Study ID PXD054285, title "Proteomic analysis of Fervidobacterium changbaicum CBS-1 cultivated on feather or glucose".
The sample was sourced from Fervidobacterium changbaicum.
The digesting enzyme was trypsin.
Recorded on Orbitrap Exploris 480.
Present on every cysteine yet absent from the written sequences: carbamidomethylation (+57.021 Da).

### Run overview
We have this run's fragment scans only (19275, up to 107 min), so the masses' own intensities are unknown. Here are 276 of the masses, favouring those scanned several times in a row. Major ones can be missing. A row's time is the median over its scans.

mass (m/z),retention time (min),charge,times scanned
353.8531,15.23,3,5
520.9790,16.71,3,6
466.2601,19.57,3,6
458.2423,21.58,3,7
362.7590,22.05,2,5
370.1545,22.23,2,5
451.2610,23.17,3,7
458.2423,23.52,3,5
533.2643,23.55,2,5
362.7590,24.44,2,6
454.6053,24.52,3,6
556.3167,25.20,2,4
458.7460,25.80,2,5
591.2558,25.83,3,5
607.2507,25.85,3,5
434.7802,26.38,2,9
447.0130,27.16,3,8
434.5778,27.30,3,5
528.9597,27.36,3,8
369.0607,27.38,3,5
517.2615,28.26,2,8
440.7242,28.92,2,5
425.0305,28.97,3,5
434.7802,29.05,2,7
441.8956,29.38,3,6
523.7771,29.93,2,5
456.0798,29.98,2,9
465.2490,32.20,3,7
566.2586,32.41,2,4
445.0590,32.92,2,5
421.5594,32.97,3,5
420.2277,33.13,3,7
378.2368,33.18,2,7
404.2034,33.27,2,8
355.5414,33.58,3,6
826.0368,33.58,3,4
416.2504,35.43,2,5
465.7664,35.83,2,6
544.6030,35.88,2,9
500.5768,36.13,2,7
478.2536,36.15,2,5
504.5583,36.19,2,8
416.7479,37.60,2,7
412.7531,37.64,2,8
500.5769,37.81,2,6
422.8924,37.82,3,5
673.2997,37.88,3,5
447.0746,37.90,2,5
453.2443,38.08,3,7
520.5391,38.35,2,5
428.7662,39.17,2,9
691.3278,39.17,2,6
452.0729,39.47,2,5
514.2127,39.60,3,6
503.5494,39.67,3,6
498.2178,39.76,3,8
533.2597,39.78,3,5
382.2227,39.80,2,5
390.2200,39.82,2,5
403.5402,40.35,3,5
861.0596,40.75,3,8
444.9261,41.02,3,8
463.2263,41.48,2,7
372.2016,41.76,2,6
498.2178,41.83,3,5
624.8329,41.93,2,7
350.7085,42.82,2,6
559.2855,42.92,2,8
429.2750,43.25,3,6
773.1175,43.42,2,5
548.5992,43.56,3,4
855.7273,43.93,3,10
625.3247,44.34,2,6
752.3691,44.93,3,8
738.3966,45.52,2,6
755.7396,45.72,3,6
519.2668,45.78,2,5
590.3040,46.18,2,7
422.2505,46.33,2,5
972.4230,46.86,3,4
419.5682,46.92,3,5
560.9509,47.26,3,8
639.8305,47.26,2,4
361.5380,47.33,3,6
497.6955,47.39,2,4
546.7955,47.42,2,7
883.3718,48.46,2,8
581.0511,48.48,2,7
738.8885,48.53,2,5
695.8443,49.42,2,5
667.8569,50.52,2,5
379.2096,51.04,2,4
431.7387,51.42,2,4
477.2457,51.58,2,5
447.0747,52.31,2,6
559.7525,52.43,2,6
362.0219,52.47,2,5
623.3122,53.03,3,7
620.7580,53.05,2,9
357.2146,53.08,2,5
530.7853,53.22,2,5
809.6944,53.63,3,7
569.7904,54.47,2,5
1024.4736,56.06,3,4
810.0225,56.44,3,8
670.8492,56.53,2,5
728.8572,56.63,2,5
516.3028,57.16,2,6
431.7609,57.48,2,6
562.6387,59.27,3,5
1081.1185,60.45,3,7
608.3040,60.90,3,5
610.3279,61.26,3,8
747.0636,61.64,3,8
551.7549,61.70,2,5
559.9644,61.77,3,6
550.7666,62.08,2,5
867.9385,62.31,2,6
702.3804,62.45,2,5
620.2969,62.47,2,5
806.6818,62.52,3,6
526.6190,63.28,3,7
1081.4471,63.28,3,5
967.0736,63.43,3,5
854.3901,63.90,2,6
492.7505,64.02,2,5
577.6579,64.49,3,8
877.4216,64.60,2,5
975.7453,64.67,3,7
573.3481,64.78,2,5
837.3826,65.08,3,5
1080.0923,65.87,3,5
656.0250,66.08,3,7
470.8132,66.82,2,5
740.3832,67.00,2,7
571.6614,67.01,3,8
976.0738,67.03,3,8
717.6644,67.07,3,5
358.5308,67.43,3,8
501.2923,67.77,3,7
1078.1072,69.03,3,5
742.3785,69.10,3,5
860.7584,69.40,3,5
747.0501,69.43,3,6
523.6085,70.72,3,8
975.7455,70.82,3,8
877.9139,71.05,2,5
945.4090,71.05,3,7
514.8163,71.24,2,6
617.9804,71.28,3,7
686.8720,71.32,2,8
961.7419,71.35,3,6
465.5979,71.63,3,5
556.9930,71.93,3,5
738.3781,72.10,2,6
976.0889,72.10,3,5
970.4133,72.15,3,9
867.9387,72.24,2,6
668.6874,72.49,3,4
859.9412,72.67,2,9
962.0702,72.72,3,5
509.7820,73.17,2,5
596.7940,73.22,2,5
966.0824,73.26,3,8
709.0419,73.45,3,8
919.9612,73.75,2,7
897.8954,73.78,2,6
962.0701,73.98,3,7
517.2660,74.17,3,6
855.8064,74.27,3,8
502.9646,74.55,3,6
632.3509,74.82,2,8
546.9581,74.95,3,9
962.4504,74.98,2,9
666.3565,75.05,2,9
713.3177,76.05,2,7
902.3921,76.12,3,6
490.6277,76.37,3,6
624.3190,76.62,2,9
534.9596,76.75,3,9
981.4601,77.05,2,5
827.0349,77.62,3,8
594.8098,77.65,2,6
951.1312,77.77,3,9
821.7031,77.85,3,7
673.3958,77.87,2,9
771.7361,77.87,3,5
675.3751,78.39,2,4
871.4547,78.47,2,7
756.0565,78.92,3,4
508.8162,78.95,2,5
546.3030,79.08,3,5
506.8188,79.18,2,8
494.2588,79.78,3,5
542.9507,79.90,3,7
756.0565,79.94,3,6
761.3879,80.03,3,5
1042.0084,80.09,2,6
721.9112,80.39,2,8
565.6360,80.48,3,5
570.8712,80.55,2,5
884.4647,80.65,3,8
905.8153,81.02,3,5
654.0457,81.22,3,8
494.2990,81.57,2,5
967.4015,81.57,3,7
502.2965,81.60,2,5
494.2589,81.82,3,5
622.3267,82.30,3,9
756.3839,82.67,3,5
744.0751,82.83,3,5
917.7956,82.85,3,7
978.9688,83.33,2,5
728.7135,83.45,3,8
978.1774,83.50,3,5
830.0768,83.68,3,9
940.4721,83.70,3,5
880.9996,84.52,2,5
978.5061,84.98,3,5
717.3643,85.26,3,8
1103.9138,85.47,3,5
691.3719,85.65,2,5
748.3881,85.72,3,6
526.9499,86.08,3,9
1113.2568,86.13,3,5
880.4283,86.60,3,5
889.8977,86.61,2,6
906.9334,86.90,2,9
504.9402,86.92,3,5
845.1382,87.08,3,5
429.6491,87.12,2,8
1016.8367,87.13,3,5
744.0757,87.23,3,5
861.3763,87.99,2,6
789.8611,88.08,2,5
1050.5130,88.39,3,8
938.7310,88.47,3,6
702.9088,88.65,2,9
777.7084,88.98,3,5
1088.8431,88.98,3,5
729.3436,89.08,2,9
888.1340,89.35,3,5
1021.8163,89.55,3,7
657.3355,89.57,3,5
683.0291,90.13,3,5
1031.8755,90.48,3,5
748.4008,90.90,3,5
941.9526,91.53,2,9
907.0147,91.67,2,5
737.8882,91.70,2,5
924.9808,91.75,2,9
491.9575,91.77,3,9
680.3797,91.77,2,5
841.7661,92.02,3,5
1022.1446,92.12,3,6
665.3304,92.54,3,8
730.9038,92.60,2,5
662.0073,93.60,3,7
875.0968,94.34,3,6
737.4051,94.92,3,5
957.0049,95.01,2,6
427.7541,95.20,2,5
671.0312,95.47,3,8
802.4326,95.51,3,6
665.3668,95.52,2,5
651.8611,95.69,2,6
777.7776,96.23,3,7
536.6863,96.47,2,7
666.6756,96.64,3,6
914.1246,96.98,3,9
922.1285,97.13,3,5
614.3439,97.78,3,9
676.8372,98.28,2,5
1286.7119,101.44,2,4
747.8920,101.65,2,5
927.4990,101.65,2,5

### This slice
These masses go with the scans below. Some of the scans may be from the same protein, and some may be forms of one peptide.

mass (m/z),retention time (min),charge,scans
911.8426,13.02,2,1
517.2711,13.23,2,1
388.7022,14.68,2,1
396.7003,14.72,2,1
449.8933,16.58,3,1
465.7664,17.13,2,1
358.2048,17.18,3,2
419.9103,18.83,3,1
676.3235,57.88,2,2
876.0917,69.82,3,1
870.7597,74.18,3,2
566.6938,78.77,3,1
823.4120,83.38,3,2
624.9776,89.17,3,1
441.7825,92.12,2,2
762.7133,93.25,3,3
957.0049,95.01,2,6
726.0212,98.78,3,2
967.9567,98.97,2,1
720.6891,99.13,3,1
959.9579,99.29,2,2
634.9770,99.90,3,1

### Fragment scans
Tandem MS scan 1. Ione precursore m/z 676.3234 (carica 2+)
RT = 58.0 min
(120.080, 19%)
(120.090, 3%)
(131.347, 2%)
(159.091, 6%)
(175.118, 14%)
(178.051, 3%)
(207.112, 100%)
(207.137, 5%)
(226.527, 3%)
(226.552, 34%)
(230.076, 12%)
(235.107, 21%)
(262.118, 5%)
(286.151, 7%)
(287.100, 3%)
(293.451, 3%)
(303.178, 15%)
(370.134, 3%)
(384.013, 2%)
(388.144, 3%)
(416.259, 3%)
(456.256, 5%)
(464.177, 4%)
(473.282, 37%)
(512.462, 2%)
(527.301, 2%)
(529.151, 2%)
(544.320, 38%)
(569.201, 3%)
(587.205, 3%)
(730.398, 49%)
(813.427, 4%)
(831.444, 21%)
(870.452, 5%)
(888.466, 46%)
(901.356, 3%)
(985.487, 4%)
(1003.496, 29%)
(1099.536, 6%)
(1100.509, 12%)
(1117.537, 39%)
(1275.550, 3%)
Fragment ions: y1 = 175.118, y2 = 303.178, y3 = 416.259, y4 = 473.282, y5 = 544.320, y6 = 730.398, y7 = 831.444, y8 = 888.466, y9 = 1003.496, y10 = 1117.537, b2 = 235.107, b4 = 464.177, y2-NH3 = 286.151, y4-NH3 = 456.256, y7-H2O = 813.427, y8-H2O = 870.452, y9-H2O = 985.487, y10-NH3 = 1100.509, a2 = 207.112, internal ND = 230.076, internal FN = 262.118, internal NDG = 287.100, internal NDGT = 388.144, F immonium = 120.080, W immonium = 159.091
First choice: SFNDGTWAGIQR - very strong, 99%
Protein: BMP family ABC transporter substrate-binding protein (CBS1_08005, A0ABX5QT34)

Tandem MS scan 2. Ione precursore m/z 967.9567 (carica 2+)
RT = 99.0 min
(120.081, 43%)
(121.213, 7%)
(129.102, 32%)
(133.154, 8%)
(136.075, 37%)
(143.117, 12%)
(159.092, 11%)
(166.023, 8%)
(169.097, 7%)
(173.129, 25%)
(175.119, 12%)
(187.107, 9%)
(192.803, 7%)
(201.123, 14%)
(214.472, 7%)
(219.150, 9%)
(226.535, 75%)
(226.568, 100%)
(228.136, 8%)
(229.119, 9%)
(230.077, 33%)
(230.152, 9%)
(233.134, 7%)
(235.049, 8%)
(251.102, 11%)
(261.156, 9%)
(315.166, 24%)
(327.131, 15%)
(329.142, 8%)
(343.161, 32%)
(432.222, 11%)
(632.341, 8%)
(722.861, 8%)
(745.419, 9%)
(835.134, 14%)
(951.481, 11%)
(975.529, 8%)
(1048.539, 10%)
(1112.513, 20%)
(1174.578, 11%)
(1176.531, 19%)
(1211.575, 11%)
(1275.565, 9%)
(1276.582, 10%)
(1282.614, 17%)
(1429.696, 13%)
Fragment ions: y10 = 1176.531, y11 = 1275.565, b3 = 230.077, b4 = 343.161, y1-H2O = 129.102, y10-CH4SO = 1112.513, y11-CH4SO = 1211.575, y12-CH4SO = 1282.614, a4 = 315.166, F immonium = 120.081
First choice: DGGIVFAVGFM[Oxidation]M[Oxidation]TDALMK - very weak, 20%; or DGGIVFAVGFMM[Oxidation]TDALM[Oxidation]K - very weak, 20%; or DGGIVFAVGFM[Oxidation]MTDALM[Oxidation]K - very weak, 20%; or another sequence or form - weak, 40%
Localization is not certain.
Protein: BMP family ABC transporter substrate-binding protein (CBS1_08005, A0ABX5QT34), if the peptide is right

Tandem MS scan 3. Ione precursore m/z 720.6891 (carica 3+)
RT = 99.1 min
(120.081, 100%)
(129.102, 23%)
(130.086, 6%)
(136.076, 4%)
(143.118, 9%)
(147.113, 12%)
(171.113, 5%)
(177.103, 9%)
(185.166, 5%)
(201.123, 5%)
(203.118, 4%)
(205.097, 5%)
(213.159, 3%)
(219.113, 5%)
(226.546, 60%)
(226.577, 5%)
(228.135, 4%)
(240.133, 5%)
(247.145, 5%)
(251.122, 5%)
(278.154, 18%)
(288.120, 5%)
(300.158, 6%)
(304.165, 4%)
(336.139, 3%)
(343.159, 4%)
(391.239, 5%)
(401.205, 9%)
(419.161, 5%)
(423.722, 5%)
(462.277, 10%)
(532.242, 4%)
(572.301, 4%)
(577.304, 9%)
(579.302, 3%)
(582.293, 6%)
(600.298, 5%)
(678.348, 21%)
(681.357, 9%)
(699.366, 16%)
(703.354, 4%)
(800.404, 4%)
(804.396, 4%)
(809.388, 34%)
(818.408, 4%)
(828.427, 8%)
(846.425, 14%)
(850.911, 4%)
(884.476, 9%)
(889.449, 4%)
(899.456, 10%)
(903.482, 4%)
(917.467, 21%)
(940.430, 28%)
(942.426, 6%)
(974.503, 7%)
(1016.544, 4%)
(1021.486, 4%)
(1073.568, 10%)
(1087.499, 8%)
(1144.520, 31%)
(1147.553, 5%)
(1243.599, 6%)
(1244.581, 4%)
Fragment ions: y1 = 147.113, y2 = 278.154, y3 = 391.239, y4 = 462.277, y5 = 577.304, y6 = 678.348, y7 = 809.388, y8 = 940.430, y9 = 1087.499, y10 = 1144.520, y11 = 1243.599, b6 = 600.298, b7 = 699.366, b8 = 846.425, b8++ = 423.722, b9 = 917.467, b10 = 1016.544, b11 = 1073.568, y1-H2O = 129.102, y1-NH3 = 130.086, b2-H2O = 240.133, b6-H2O = 582.293, b7-H2O = 681.357, b8-H2O = 828.427, b9-H2O = 899.456, a6 = 572.301, internal GI-CO = 143.118, internal GI = 171.113, internal GF-CO = 177.103, internal IV-CO = 185.166, internal GF = 205.097, internal IV = 213.159, internal FA = 219.113, internal GGI = 228.135, internal VF = 247.145, internal TDA = 288.120, internal DAL = 300.158, internal VGF = 304.165, internal GFM = 336.139, internal DGGI = 343.159, internal TDAL = 401.205, internal MTDA = 419.161, F immonium = 120.081
First choice: EKDGGIVFAVGFMMTDALMK - very strong, 99%
Protein: BMP family ABC transporter substrate-binding protein (CBS1_08005, A0ABX5QT34)

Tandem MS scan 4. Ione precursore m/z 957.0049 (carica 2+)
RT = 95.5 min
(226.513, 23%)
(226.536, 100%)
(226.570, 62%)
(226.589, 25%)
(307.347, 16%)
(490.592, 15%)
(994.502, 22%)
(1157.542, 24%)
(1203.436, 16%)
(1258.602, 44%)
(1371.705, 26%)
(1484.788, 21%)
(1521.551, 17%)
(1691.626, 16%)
Fragment ions: y9 = 994.502, y10 = 1157.542, y11 = 1258.602, y12 = 1371.705, y13 = 1484.788
First choice: ESLVLLTYTVQAGDTFR - strong, 90%

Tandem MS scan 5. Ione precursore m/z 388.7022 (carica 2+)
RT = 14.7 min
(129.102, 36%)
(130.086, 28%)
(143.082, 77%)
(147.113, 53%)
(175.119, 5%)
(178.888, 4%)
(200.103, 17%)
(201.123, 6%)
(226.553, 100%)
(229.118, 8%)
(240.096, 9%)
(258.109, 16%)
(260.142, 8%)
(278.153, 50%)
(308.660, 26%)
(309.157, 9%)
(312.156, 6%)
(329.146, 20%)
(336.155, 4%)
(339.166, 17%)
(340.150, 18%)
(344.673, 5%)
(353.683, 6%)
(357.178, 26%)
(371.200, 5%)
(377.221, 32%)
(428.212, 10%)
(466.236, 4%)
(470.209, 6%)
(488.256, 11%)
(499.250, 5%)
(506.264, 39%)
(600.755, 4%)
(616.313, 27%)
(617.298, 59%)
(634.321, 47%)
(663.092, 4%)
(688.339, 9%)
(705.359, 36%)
Fragment ions: y1 = 147.113, y2 = 278.153, y3 = 377.221, y4 = 506.264, y5 = 634.321, y6 = 705.359, b2 = 143.082, b5 = 499.250, y1-H2O = 129.102, y1-NH3 = 130.086, y2-H2O = 260.142, y4-H2O = 488.256, y5-H2O = 616.313, y5-NH3 = 617.298, y5-H2O++ = 308.660, y6-NH3 = 688.339, y6-NH3++ = 344.673, internal AQ = 200.103, internal EV-CO = 201.123, internal EV = 229.118, internal QE-H2O = 240.096, internal QE = 258.109, internal AQE = 329.146, internal QEV-H2O = 339.166, internal QEV = 357.178, internal AQEV = 428.212
First choice: AAQEVMK - very strong, 99%
Protein: BMP family ABC transporter substrate-binding protein (CBS1_08005, A0ABX5QT34)

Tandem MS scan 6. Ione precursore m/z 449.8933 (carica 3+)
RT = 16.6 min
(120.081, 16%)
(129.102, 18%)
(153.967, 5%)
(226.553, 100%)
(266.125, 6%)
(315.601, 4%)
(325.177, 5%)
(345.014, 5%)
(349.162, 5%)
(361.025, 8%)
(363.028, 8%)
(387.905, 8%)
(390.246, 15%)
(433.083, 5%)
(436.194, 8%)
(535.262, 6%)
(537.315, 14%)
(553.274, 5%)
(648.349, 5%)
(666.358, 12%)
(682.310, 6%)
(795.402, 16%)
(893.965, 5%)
Fragment ions: y3 = 390.246, y4 = 537.315, y5 = 666.358, y6 = 795.402, b3 = 266.125, b6 = 553.274, b7 = 682.310, y5-H2O = 648.349, b4-H2O = 349.162, b5-H2O = 436.194, b6-H2O = 535.262, F immonium = 120.081
First choice: HGATSVEEFKSR - strong, 90%

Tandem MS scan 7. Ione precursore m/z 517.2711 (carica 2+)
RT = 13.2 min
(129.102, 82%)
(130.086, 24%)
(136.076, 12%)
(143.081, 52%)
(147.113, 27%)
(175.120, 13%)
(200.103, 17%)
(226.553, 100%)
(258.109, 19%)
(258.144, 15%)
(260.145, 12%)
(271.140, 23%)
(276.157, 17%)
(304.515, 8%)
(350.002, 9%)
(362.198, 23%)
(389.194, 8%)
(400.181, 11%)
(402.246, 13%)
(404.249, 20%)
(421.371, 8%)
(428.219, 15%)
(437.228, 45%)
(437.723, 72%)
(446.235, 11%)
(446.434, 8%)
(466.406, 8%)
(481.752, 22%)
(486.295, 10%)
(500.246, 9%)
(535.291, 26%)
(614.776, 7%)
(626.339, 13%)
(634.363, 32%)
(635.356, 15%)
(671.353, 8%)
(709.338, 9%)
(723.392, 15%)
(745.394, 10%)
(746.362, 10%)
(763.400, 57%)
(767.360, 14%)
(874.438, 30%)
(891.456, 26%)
Compared with scan 5, this peptide measures about 257.14 Da heavier. The peaks in common include scan 5's b2 and y1. Shifted by that mass: scan 5's y2 to 535.291 (y4 here), y3 to 634.363 (y5 here), y4 to 763.400 (y6 here), y5 to 891.456 (y7 here).
Fragment ions: y1 = 147.113, y2 = 276.157, y3 = 404.249, y4 = 535.291, y5 = 634.363, y6 = 763.400, y7 = 891.456, y7++ = 446.235, y8++ = 481.752, b2 = 143.081, b3 = 271.140, b4 = 400.181, y1-H2O = 129.102, y1-NH3 = 130.086, y2-H2O = 258.144, y6-H2O = 745.394, y7-NH3 = 874.438, y7-H2O++ = 437.228, y7-NH3++ = 437.723, internal AQ = 200.103, internal QE = 258.109, internal MK = 260.145
First choice: AAQEVMKEK - very strong, 99%
Protein: BMP family ABC transporter substrate-binding protein (CBS1_08005, A0ABX5QT34)

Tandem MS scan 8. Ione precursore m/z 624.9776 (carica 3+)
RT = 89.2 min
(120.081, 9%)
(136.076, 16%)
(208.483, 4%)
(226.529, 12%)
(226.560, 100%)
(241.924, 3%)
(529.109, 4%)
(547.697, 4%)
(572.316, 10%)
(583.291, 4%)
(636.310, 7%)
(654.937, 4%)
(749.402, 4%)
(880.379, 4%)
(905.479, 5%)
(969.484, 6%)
Fragment ions: y6 = 636.310, y7 = 749.402, y9 = 969.484, y6-CH4SO = 572.316, y9-CH4SO = 905.479, F immonium = 120.081, Y immonium = 136.076
First choice: EQESAFLVGYIAAAM[Oxidation]TR - weak, 60%; or another sequence or form - weak, 40%
Protein: BMP family ABC transporter substrate-binding protein (CBS1_08005, A0ABX5QT34), if the peptide is right

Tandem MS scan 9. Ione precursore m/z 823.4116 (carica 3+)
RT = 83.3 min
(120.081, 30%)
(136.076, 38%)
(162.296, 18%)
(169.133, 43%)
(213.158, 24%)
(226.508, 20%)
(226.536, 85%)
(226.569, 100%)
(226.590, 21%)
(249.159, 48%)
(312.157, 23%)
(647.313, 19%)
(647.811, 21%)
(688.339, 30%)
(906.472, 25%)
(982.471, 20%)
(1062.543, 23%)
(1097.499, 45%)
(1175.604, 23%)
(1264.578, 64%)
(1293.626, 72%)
Fragment ions: y6 = 688.339, y8 = 982.471, y9 = 1097.499, y11 = 1293.626, y11++ = 647.313, b12 = 1175.604, a2 = 249.159, internal PVD = 312.157, F immonium = 120.081, Y immonium = 136.076, y11++ isotope = 647.811
First choice: YIGSGKLDGNGIPVDFFNDVNAR - weak, 60%; or another sequence or form - weak, 40%

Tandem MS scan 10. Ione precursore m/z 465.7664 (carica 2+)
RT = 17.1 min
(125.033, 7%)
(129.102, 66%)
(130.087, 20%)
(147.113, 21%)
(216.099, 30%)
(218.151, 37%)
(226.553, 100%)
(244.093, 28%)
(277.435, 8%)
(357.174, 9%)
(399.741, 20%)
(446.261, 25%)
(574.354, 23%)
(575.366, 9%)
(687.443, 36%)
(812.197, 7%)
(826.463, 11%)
Fragment ions: y1 = 147.113, y2 = 218.151, y4 = 446.261, y5 = 574.354, y6 = 687.443, b2 = 244.093, b3 = 357.174, y1-H2O = 129.102, y1-NH3 = 130.087, y7-H2O++ = 399.741, a2 = 216.099
First choice: NELKVEAK - very strong, 99%
Protein: BMP family ABC transporter substrate-binding protein (CBS1_08005, A0ABX5QT34)

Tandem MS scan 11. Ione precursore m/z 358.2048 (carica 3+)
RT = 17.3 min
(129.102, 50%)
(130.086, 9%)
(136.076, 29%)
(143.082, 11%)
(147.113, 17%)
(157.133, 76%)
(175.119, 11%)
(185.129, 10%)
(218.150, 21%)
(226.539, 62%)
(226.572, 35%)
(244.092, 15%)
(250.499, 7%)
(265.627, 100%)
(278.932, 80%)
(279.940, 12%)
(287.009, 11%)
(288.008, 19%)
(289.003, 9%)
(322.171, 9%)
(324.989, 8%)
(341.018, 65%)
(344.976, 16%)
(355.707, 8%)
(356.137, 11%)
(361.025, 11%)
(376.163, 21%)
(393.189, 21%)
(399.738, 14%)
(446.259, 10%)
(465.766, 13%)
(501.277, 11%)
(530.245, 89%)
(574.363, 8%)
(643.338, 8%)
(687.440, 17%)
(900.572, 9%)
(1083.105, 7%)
Relative to scan 10, this peptide measures about 142.07 Da heavier. Recurring here: scan 10's y1, y2, y4 and y6.
Fragment ions: y1 = 147.113, y2 = 218.150, y4 = 446.259, y6 = 687.440, y8++ = 465.766, b2 = 143.082, y1-H2O = 129.102, y1-NH3 = 130.086, y7-H2O++ = 399.738
First choice: AANELKVEAK - strong, 90%
Protein: BMP family ABC transporter substrate-binding protein (CBS1_08005, A0ABX5QT34)

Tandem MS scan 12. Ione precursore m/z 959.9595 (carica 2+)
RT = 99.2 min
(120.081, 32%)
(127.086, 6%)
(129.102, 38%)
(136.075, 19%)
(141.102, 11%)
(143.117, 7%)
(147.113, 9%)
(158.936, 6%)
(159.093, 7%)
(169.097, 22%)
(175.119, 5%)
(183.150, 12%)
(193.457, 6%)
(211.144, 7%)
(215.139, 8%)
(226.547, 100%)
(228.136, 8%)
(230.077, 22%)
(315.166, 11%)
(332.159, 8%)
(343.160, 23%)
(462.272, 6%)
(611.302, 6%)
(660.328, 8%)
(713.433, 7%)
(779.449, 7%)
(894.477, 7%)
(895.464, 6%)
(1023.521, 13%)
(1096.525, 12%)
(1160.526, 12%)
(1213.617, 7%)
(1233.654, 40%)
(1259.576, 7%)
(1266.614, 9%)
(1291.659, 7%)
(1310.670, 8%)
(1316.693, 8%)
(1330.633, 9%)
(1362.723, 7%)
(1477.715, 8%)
Fragment ions: y1 = 147.113, y4 = 462.272, y10 = 1160.526, y11 = 1259.576, y12 = 1330.633, y13 = 1477.715, b3 = 230.077, b4 = 343.160, b7 = 660.328, y1-H2O = 129.102, y12-CH4SO = 1266.614, a4 = 315.166, internal GGI = 228.136, F immonium = 120.081
First choice: DGGIVFAVGFM[Oxidation]MTDALMK - weak, 45%; or DGGIVFAVGFMM[Oxidation]TDALMK - weak, 45%
Localization is not certain.
Protein: BMP family ABC transporter substrate-binding protein (CBS1_08005, A0ABX5QT34)

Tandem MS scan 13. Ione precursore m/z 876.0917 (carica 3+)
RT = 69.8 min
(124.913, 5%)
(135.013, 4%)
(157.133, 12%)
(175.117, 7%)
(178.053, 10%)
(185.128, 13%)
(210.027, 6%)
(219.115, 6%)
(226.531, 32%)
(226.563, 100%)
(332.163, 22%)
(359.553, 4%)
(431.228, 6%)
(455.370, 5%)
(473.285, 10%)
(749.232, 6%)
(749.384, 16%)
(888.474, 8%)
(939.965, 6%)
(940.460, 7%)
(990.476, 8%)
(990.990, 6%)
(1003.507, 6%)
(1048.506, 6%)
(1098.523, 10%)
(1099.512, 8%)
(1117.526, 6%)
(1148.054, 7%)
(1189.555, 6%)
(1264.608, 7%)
Compared with scan 1, the neutral mass is about 1274.62 Da heavier. Recurring here: that scan's y1, y4, y8, y9 and y10.
Fragment ions: y1 = 175.117, y4 = 473.285, y8 = 888.474, y9 = 1003.507, y10 = 1117.526, y11 = 1264.608, y18++ = 939.965, y19++ = 990.476, y21++ = 1098.523, y22++ = 1148.054, b2 = 185.128, b3 = 332.163, b4 = 431.228, y10-H2O = 1099.512, a2 = 157.133, y18++ isotope = 940.460
First choice: AIM[Oxidation]VTDTGGLGDKSFNDGTWAGIQR - strong, 90%
Protein: BMP family ABC transporter substrate-binding protein (CBS1_08005, A0ABX5QT34)

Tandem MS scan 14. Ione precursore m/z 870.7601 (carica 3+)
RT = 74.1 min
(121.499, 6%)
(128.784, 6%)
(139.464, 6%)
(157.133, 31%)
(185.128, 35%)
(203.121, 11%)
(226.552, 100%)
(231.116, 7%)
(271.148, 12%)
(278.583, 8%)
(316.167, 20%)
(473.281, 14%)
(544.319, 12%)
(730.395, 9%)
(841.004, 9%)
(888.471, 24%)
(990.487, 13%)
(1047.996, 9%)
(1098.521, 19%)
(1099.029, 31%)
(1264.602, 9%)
Against scan 13, the neutral mass is about 15.99 Da lighter. Shared peaks include that scan's b2, y4, y8, y11, y19++ and y21++. Moved by the same mass: that scan's b3 to 316.167.
Fragment ions: y4 = 473.281, y5 = 544.319, y6 = 730.395, y8 = 888.471, y11 = 1264.602, y19++ = 990.487, y20++ = 1047.996, y21++ = 1098.521, b2 = 185.128, b3 = 316.167, a2 = 157.133, internal MV-CO = 203.121, internal MV = 231.116, y21++ isotope = 1099.029
First choice: AIMVTDTGGLGDKSFNDGTWAGIQR - strong, 90%
Protein: BMP family ABC transporter substrate-binding protein (CBS1_08005, A0ABX5QT34)

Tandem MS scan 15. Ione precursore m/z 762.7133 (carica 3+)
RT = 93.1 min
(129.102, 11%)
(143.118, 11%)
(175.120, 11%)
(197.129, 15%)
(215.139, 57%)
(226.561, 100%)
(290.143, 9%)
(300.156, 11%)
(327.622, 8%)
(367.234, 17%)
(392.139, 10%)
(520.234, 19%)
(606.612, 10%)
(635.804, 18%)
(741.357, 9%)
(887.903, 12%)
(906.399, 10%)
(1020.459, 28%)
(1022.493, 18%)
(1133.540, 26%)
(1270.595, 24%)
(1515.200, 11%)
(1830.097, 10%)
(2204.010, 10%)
Fragment ions: y1 = 175.120, y2 = 290.143, y4 = 520.234, y8 = 906.399, y9 = 1020.459, y10 = 1133.540, y11 = 1270.595, y11++ = 635.804, y15++ = 887.903, y18++ = 1022.493, b3 = 300.156, a2 = 215.139
First choice: EIGLVDFEIHINTLGDTEDR - very strong, 99%

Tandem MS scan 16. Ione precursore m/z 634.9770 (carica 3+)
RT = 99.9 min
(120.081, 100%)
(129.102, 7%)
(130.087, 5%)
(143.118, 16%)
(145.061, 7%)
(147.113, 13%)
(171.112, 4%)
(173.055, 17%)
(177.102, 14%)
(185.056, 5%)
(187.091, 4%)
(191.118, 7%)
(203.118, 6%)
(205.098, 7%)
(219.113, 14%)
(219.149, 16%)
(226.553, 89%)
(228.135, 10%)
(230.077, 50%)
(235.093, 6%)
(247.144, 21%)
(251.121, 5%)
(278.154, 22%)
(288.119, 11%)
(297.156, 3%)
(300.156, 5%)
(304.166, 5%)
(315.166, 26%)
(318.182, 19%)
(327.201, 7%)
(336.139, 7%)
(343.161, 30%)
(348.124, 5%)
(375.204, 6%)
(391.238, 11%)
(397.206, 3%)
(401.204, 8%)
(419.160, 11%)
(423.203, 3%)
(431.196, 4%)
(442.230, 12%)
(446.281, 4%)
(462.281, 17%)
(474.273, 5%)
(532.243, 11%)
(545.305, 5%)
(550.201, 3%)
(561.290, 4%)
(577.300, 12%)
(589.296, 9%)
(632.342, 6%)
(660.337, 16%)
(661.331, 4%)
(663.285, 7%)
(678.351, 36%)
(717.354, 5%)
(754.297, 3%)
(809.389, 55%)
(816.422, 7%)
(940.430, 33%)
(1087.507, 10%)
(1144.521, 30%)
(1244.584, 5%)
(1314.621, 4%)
Relative to scan 3, this peptide measures about 257.14 Da lighter. The peaks in common include that scan's y3, y4, y5, y6, y7, y8, y9 and y10. Shifted by that mass: that scan's b6 to 343.161 (b4 here), b7 to 442.230 (b5 here), b8 to 589.296 (b6 here), b9 to 660.337 (b7 here), b11 to 816.422 (b9 here).
Fragment ions: y1 = 147.113, y2 = 278.154, y3 = 391.238, y4 = 462.281, y5 = 577.300, y6 = 678.351, y7 = 809.389, y8 = 940.430, y9 = 1087.507, y10 = 1144.521, y12 = 1314.621, b2 = 173.055, b3 = 230.077, b4 = 343.161, b5 = 442.230, b6 = 589.296, b7 = 660.337, b9 = 816.422, y1-H2O = 129.102, y1-NH3 = 130.087, y6-NH3 = 661.331, a2 = 145.061, a4 = 315.166, a7 = 632.342, internal GI-CO = 143.118, internal GI = 171.112, internal GF-CO = 177.102, internal FA-CO = 191.118, internal GF = 205.098, internal FA = 219.113, internal VF-CO = 219.149, internal GGI = 228.135, internal VF = 247.144, internal TDA = 288.119, internal DAL = 300.156, internal VGF = 304.166, internal VFA = 318.182, internal GGIV = 327.201, internal GFM = 336.139, internal MTD = 348.124, internal FAVG = 375.204, internal TDAL = 401.204, internal MTDA = 419.160, internal DALM = 431.196, F immonium = 120.081
First choice: DGGIVFAVGFMMTDALMK - very strong, 99%
Protein: BMP family ABC transporter substrate-binding protein (CBS1_08005, A0ABX5QT34)

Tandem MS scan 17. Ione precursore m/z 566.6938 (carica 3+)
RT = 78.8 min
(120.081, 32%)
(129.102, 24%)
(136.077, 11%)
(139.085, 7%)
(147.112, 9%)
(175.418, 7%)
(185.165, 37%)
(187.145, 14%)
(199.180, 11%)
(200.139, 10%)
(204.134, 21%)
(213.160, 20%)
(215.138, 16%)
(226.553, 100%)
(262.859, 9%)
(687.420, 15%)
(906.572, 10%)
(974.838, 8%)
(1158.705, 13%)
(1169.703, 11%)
Fragment ions: y1 = 147.112, y2 = 204.134, y11 = 1158.705, b2 = 213.160, y1-H2O = 129.102, a2 = 185.165, Y immonium = 136.077
First choice: VLITIYAARPGILIGK - strong, 90%

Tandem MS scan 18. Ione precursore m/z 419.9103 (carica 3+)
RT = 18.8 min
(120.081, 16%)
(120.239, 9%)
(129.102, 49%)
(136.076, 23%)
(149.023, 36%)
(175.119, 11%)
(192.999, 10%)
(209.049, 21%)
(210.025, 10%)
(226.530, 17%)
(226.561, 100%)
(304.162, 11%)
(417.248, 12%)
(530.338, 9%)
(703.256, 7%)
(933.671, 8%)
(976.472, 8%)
Fragment ions: y1 = 175.119, y2 = 304.162, y3 = 417.248, y4 = 530.338
First choice: KIKDNELIER - strong, 90%

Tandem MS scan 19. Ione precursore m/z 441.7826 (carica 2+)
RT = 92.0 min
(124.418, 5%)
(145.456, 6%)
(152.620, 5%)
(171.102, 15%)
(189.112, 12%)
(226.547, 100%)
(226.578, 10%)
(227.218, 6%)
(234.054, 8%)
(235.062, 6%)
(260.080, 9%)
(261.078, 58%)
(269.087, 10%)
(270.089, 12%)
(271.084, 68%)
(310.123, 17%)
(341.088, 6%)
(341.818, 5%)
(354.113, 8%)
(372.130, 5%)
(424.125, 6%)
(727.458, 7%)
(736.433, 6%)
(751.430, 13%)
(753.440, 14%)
Fragment ions: none made
First choice: none found

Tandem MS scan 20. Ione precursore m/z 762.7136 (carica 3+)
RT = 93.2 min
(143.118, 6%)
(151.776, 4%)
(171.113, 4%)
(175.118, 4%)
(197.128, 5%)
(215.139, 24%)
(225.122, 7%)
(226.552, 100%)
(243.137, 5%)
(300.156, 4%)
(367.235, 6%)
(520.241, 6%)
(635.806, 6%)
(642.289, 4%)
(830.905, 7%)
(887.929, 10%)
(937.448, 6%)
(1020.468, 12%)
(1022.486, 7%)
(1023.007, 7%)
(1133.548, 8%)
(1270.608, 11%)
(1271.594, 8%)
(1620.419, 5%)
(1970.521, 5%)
The same precursor as scan 15 and at about the same time. The peaks in common include scan 15's b3, y1, y4, y9, y10, y11, y11++ and y18++.
Fragment ions: y1 = 175.118, y4 = 520.241, y9 = 1020.468, y10 = 1133.548, y11 = 1270.608, y11++ = 635.806, y15++ = 887.929, y16++ = 937.448, y18++ = 1022.486, b2 = 243.137, b3 = 300.156, b2-H2O = 225.122, a2 = 215.139, internal IG-CO = 143.118, internal IG = 171.113
First choice: EIGLVDFEIHINTLGDTEDR - strong, 90%

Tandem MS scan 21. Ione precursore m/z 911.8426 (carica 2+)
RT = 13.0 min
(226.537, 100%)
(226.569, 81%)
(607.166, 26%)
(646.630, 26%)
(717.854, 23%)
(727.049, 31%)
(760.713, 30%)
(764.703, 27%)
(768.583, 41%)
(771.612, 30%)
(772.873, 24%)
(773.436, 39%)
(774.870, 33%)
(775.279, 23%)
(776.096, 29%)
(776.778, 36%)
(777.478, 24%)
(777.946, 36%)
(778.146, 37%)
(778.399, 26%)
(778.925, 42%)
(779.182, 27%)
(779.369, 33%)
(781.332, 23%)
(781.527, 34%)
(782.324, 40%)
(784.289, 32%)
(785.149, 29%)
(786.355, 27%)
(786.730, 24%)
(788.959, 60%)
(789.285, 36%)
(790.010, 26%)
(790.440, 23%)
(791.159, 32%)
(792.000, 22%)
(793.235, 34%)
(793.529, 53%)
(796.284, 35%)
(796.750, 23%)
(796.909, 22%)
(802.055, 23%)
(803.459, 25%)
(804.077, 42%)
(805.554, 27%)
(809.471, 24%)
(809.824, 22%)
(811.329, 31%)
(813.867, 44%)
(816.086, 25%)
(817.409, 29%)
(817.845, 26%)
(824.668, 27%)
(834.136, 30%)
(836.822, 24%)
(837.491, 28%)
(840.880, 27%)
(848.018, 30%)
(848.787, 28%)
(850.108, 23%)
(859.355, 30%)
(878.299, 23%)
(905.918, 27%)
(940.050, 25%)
Fragment ions: none made
First choice: no confident match

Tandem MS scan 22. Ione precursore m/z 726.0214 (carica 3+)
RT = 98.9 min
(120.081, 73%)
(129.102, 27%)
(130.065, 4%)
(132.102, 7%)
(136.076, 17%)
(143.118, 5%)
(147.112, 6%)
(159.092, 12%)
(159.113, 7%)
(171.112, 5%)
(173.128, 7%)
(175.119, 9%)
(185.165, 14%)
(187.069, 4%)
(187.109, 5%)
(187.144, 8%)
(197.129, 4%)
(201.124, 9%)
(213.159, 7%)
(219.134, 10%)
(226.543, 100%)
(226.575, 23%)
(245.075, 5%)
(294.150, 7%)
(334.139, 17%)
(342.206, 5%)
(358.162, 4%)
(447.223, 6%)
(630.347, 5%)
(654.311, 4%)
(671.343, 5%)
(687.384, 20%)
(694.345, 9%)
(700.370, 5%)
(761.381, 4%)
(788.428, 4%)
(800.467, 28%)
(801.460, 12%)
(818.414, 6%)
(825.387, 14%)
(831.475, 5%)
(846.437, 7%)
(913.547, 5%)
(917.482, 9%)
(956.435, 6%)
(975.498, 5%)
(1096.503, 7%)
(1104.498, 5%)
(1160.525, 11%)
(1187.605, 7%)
Against scan 3, the neutral mass is about 16.00 Da heavier. The peaks in common include scan 3's b8, b9 and y1. Moved by the same mass: scan 3's y2 to 294.150, y6 to 694.345, y7 to 825.387, y8 to 956.435, y10 to 1160.525.
Fragment ions: y1 = 147.112, y2 = 294.150, y6 = 694.345, y7 = 825.387, y8 = 956.435, y10 = 1160.525, b8 = 846.437, b9 = 917.482, y1-H2O = 129.102, y6-CH4SO = 630.347, F immonium = 120.081
First choice: EKDGGIVFAVGFMMTDALM[Oxidation]K - strong, 90%
Protein: BMP family ABC transporter substrate-binding protein (CBS1_08005, A0ABX5QT34)

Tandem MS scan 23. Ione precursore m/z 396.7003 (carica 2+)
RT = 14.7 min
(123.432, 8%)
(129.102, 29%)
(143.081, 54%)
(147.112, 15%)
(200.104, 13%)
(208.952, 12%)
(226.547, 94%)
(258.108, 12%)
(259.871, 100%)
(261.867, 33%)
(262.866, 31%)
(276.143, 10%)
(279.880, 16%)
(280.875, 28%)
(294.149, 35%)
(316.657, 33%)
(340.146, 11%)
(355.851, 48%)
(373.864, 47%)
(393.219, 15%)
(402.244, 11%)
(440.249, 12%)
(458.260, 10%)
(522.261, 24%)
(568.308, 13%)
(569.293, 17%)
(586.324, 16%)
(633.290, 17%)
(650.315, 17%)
Compared with scan 5, this peptide measures about 16.00 Da heavier. The peaks in common include that scan's b2 and y1. Moved by the same mass: that scan's y2 to 294.149, y3 to 393.219, y4 to 522.261, y5 to 650.315.
Fragment ions: y1 = 147.112, y2 = 294.149, y3 = 393.219, y4 = 522.261, y5 = 650.315, b2 = 143.081, y1-H2O = 129.102, y4-CH4SO = 458.260, y5-CH4SO = 586.324, y5-NH3 = 633.290, y5-H2O++ = 316.657
First choice: AAQEVM[Oxidation]K - very strong, 99%
Protein: BMP family ABC transporter substrate-binding protein (CBS1_08005, A0ABX5QT34)

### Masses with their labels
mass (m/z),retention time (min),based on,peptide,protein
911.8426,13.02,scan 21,unknown,-
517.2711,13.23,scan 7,AAQEVMKEK,BMP family ABC transporter substrate-binding protein (A0ABX5QT34)
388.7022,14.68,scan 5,AAQEVMK,BMP family ABC transporter substrate-binding protein (A0ABX5QT34)
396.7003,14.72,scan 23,AAQEVM[Oxidation]K,BMP family ABC transporter substrate-binding protein (A0ABX5QT34)
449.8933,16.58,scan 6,HGATSVEEFKSR,-
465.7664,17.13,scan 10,NELKVEAK,BMP family ABC transporter substrate-binding protein (A0ABX5QT34)
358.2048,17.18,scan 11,AANELKVEAK,BMP family ABC transporter substrate-binding protein (A0ABX5QT34)
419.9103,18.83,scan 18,KIKDNELIER,-
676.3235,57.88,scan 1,SFNDGTWAGIQR,BMP family ABC transporter substrate-binding protein (A0ABX5QT34)
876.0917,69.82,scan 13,AIM[Oxidation]VTDTGGLGDKSFNDGTWAGIQR,BMP family ABC transporter substrate-binding protein (A0ABX5QT34)
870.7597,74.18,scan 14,AIMVTDTGGLGDKSFNDGTWAGIQR,BMP family ABC transporter substrate-binding protein (A0ABX5QT34)
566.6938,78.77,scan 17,VLITIYAARPGILIGK,-
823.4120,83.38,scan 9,YIGSGKLDGNGIPVDFFNDVNAR (uncertain),-
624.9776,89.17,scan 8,EQESAFLVGYIAAAM[Oxidation]TR (uncertain),"BMP family ABC transporter substrate-binding protein (A0ABX5QT34), if the peptide is right"
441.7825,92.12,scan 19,unknown,-
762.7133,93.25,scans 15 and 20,EIGLVDFEIHINTLGDTEDR,-
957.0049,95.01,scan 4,ESLVLLTYTVQAGDTFR,-
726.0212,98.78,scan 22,EKDGGIVFAVGFMMTDALM[Oxidation]K,BMP family ABC transporter substrate-binding protein (A0ABX5QT34)
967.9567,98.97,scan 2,DGGIVFAVGFM[Oxidation]M[Oxidation]TDALMK (only a guess),"BMP family ABC transporter substrate-binding protein (A0ABX5QT34), if the peptide is right"
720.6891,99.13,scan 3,EKDGGIVFAVGFMMTDALMK,BMP family ABC transporter substrate-binding protein (A0ABX5QT34)
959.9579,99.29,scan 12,DGGIVFAVGFM[Oxidation]MTDALMK (site uncertain),BMP family ABC transporter substrate-binding protein (A0ABX5QT34)
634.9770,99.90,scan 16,DGGIVFAVGFMMTDALMK,BMP family ABC transporter substrate-binding protein (A0ABX5QT34)

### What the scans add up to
- Scans 1, 3, 5, 7, 10, 11, 12, 13, 14, 16, 22 and 23: 8 peptides of BMP family ABC transporter substrate-binding protein (CBS1_08005, A0ABX5QT34). These scans cover residues 22-56 and 73-99 of its 367 residues. Scans 2 and 8 may belong here too.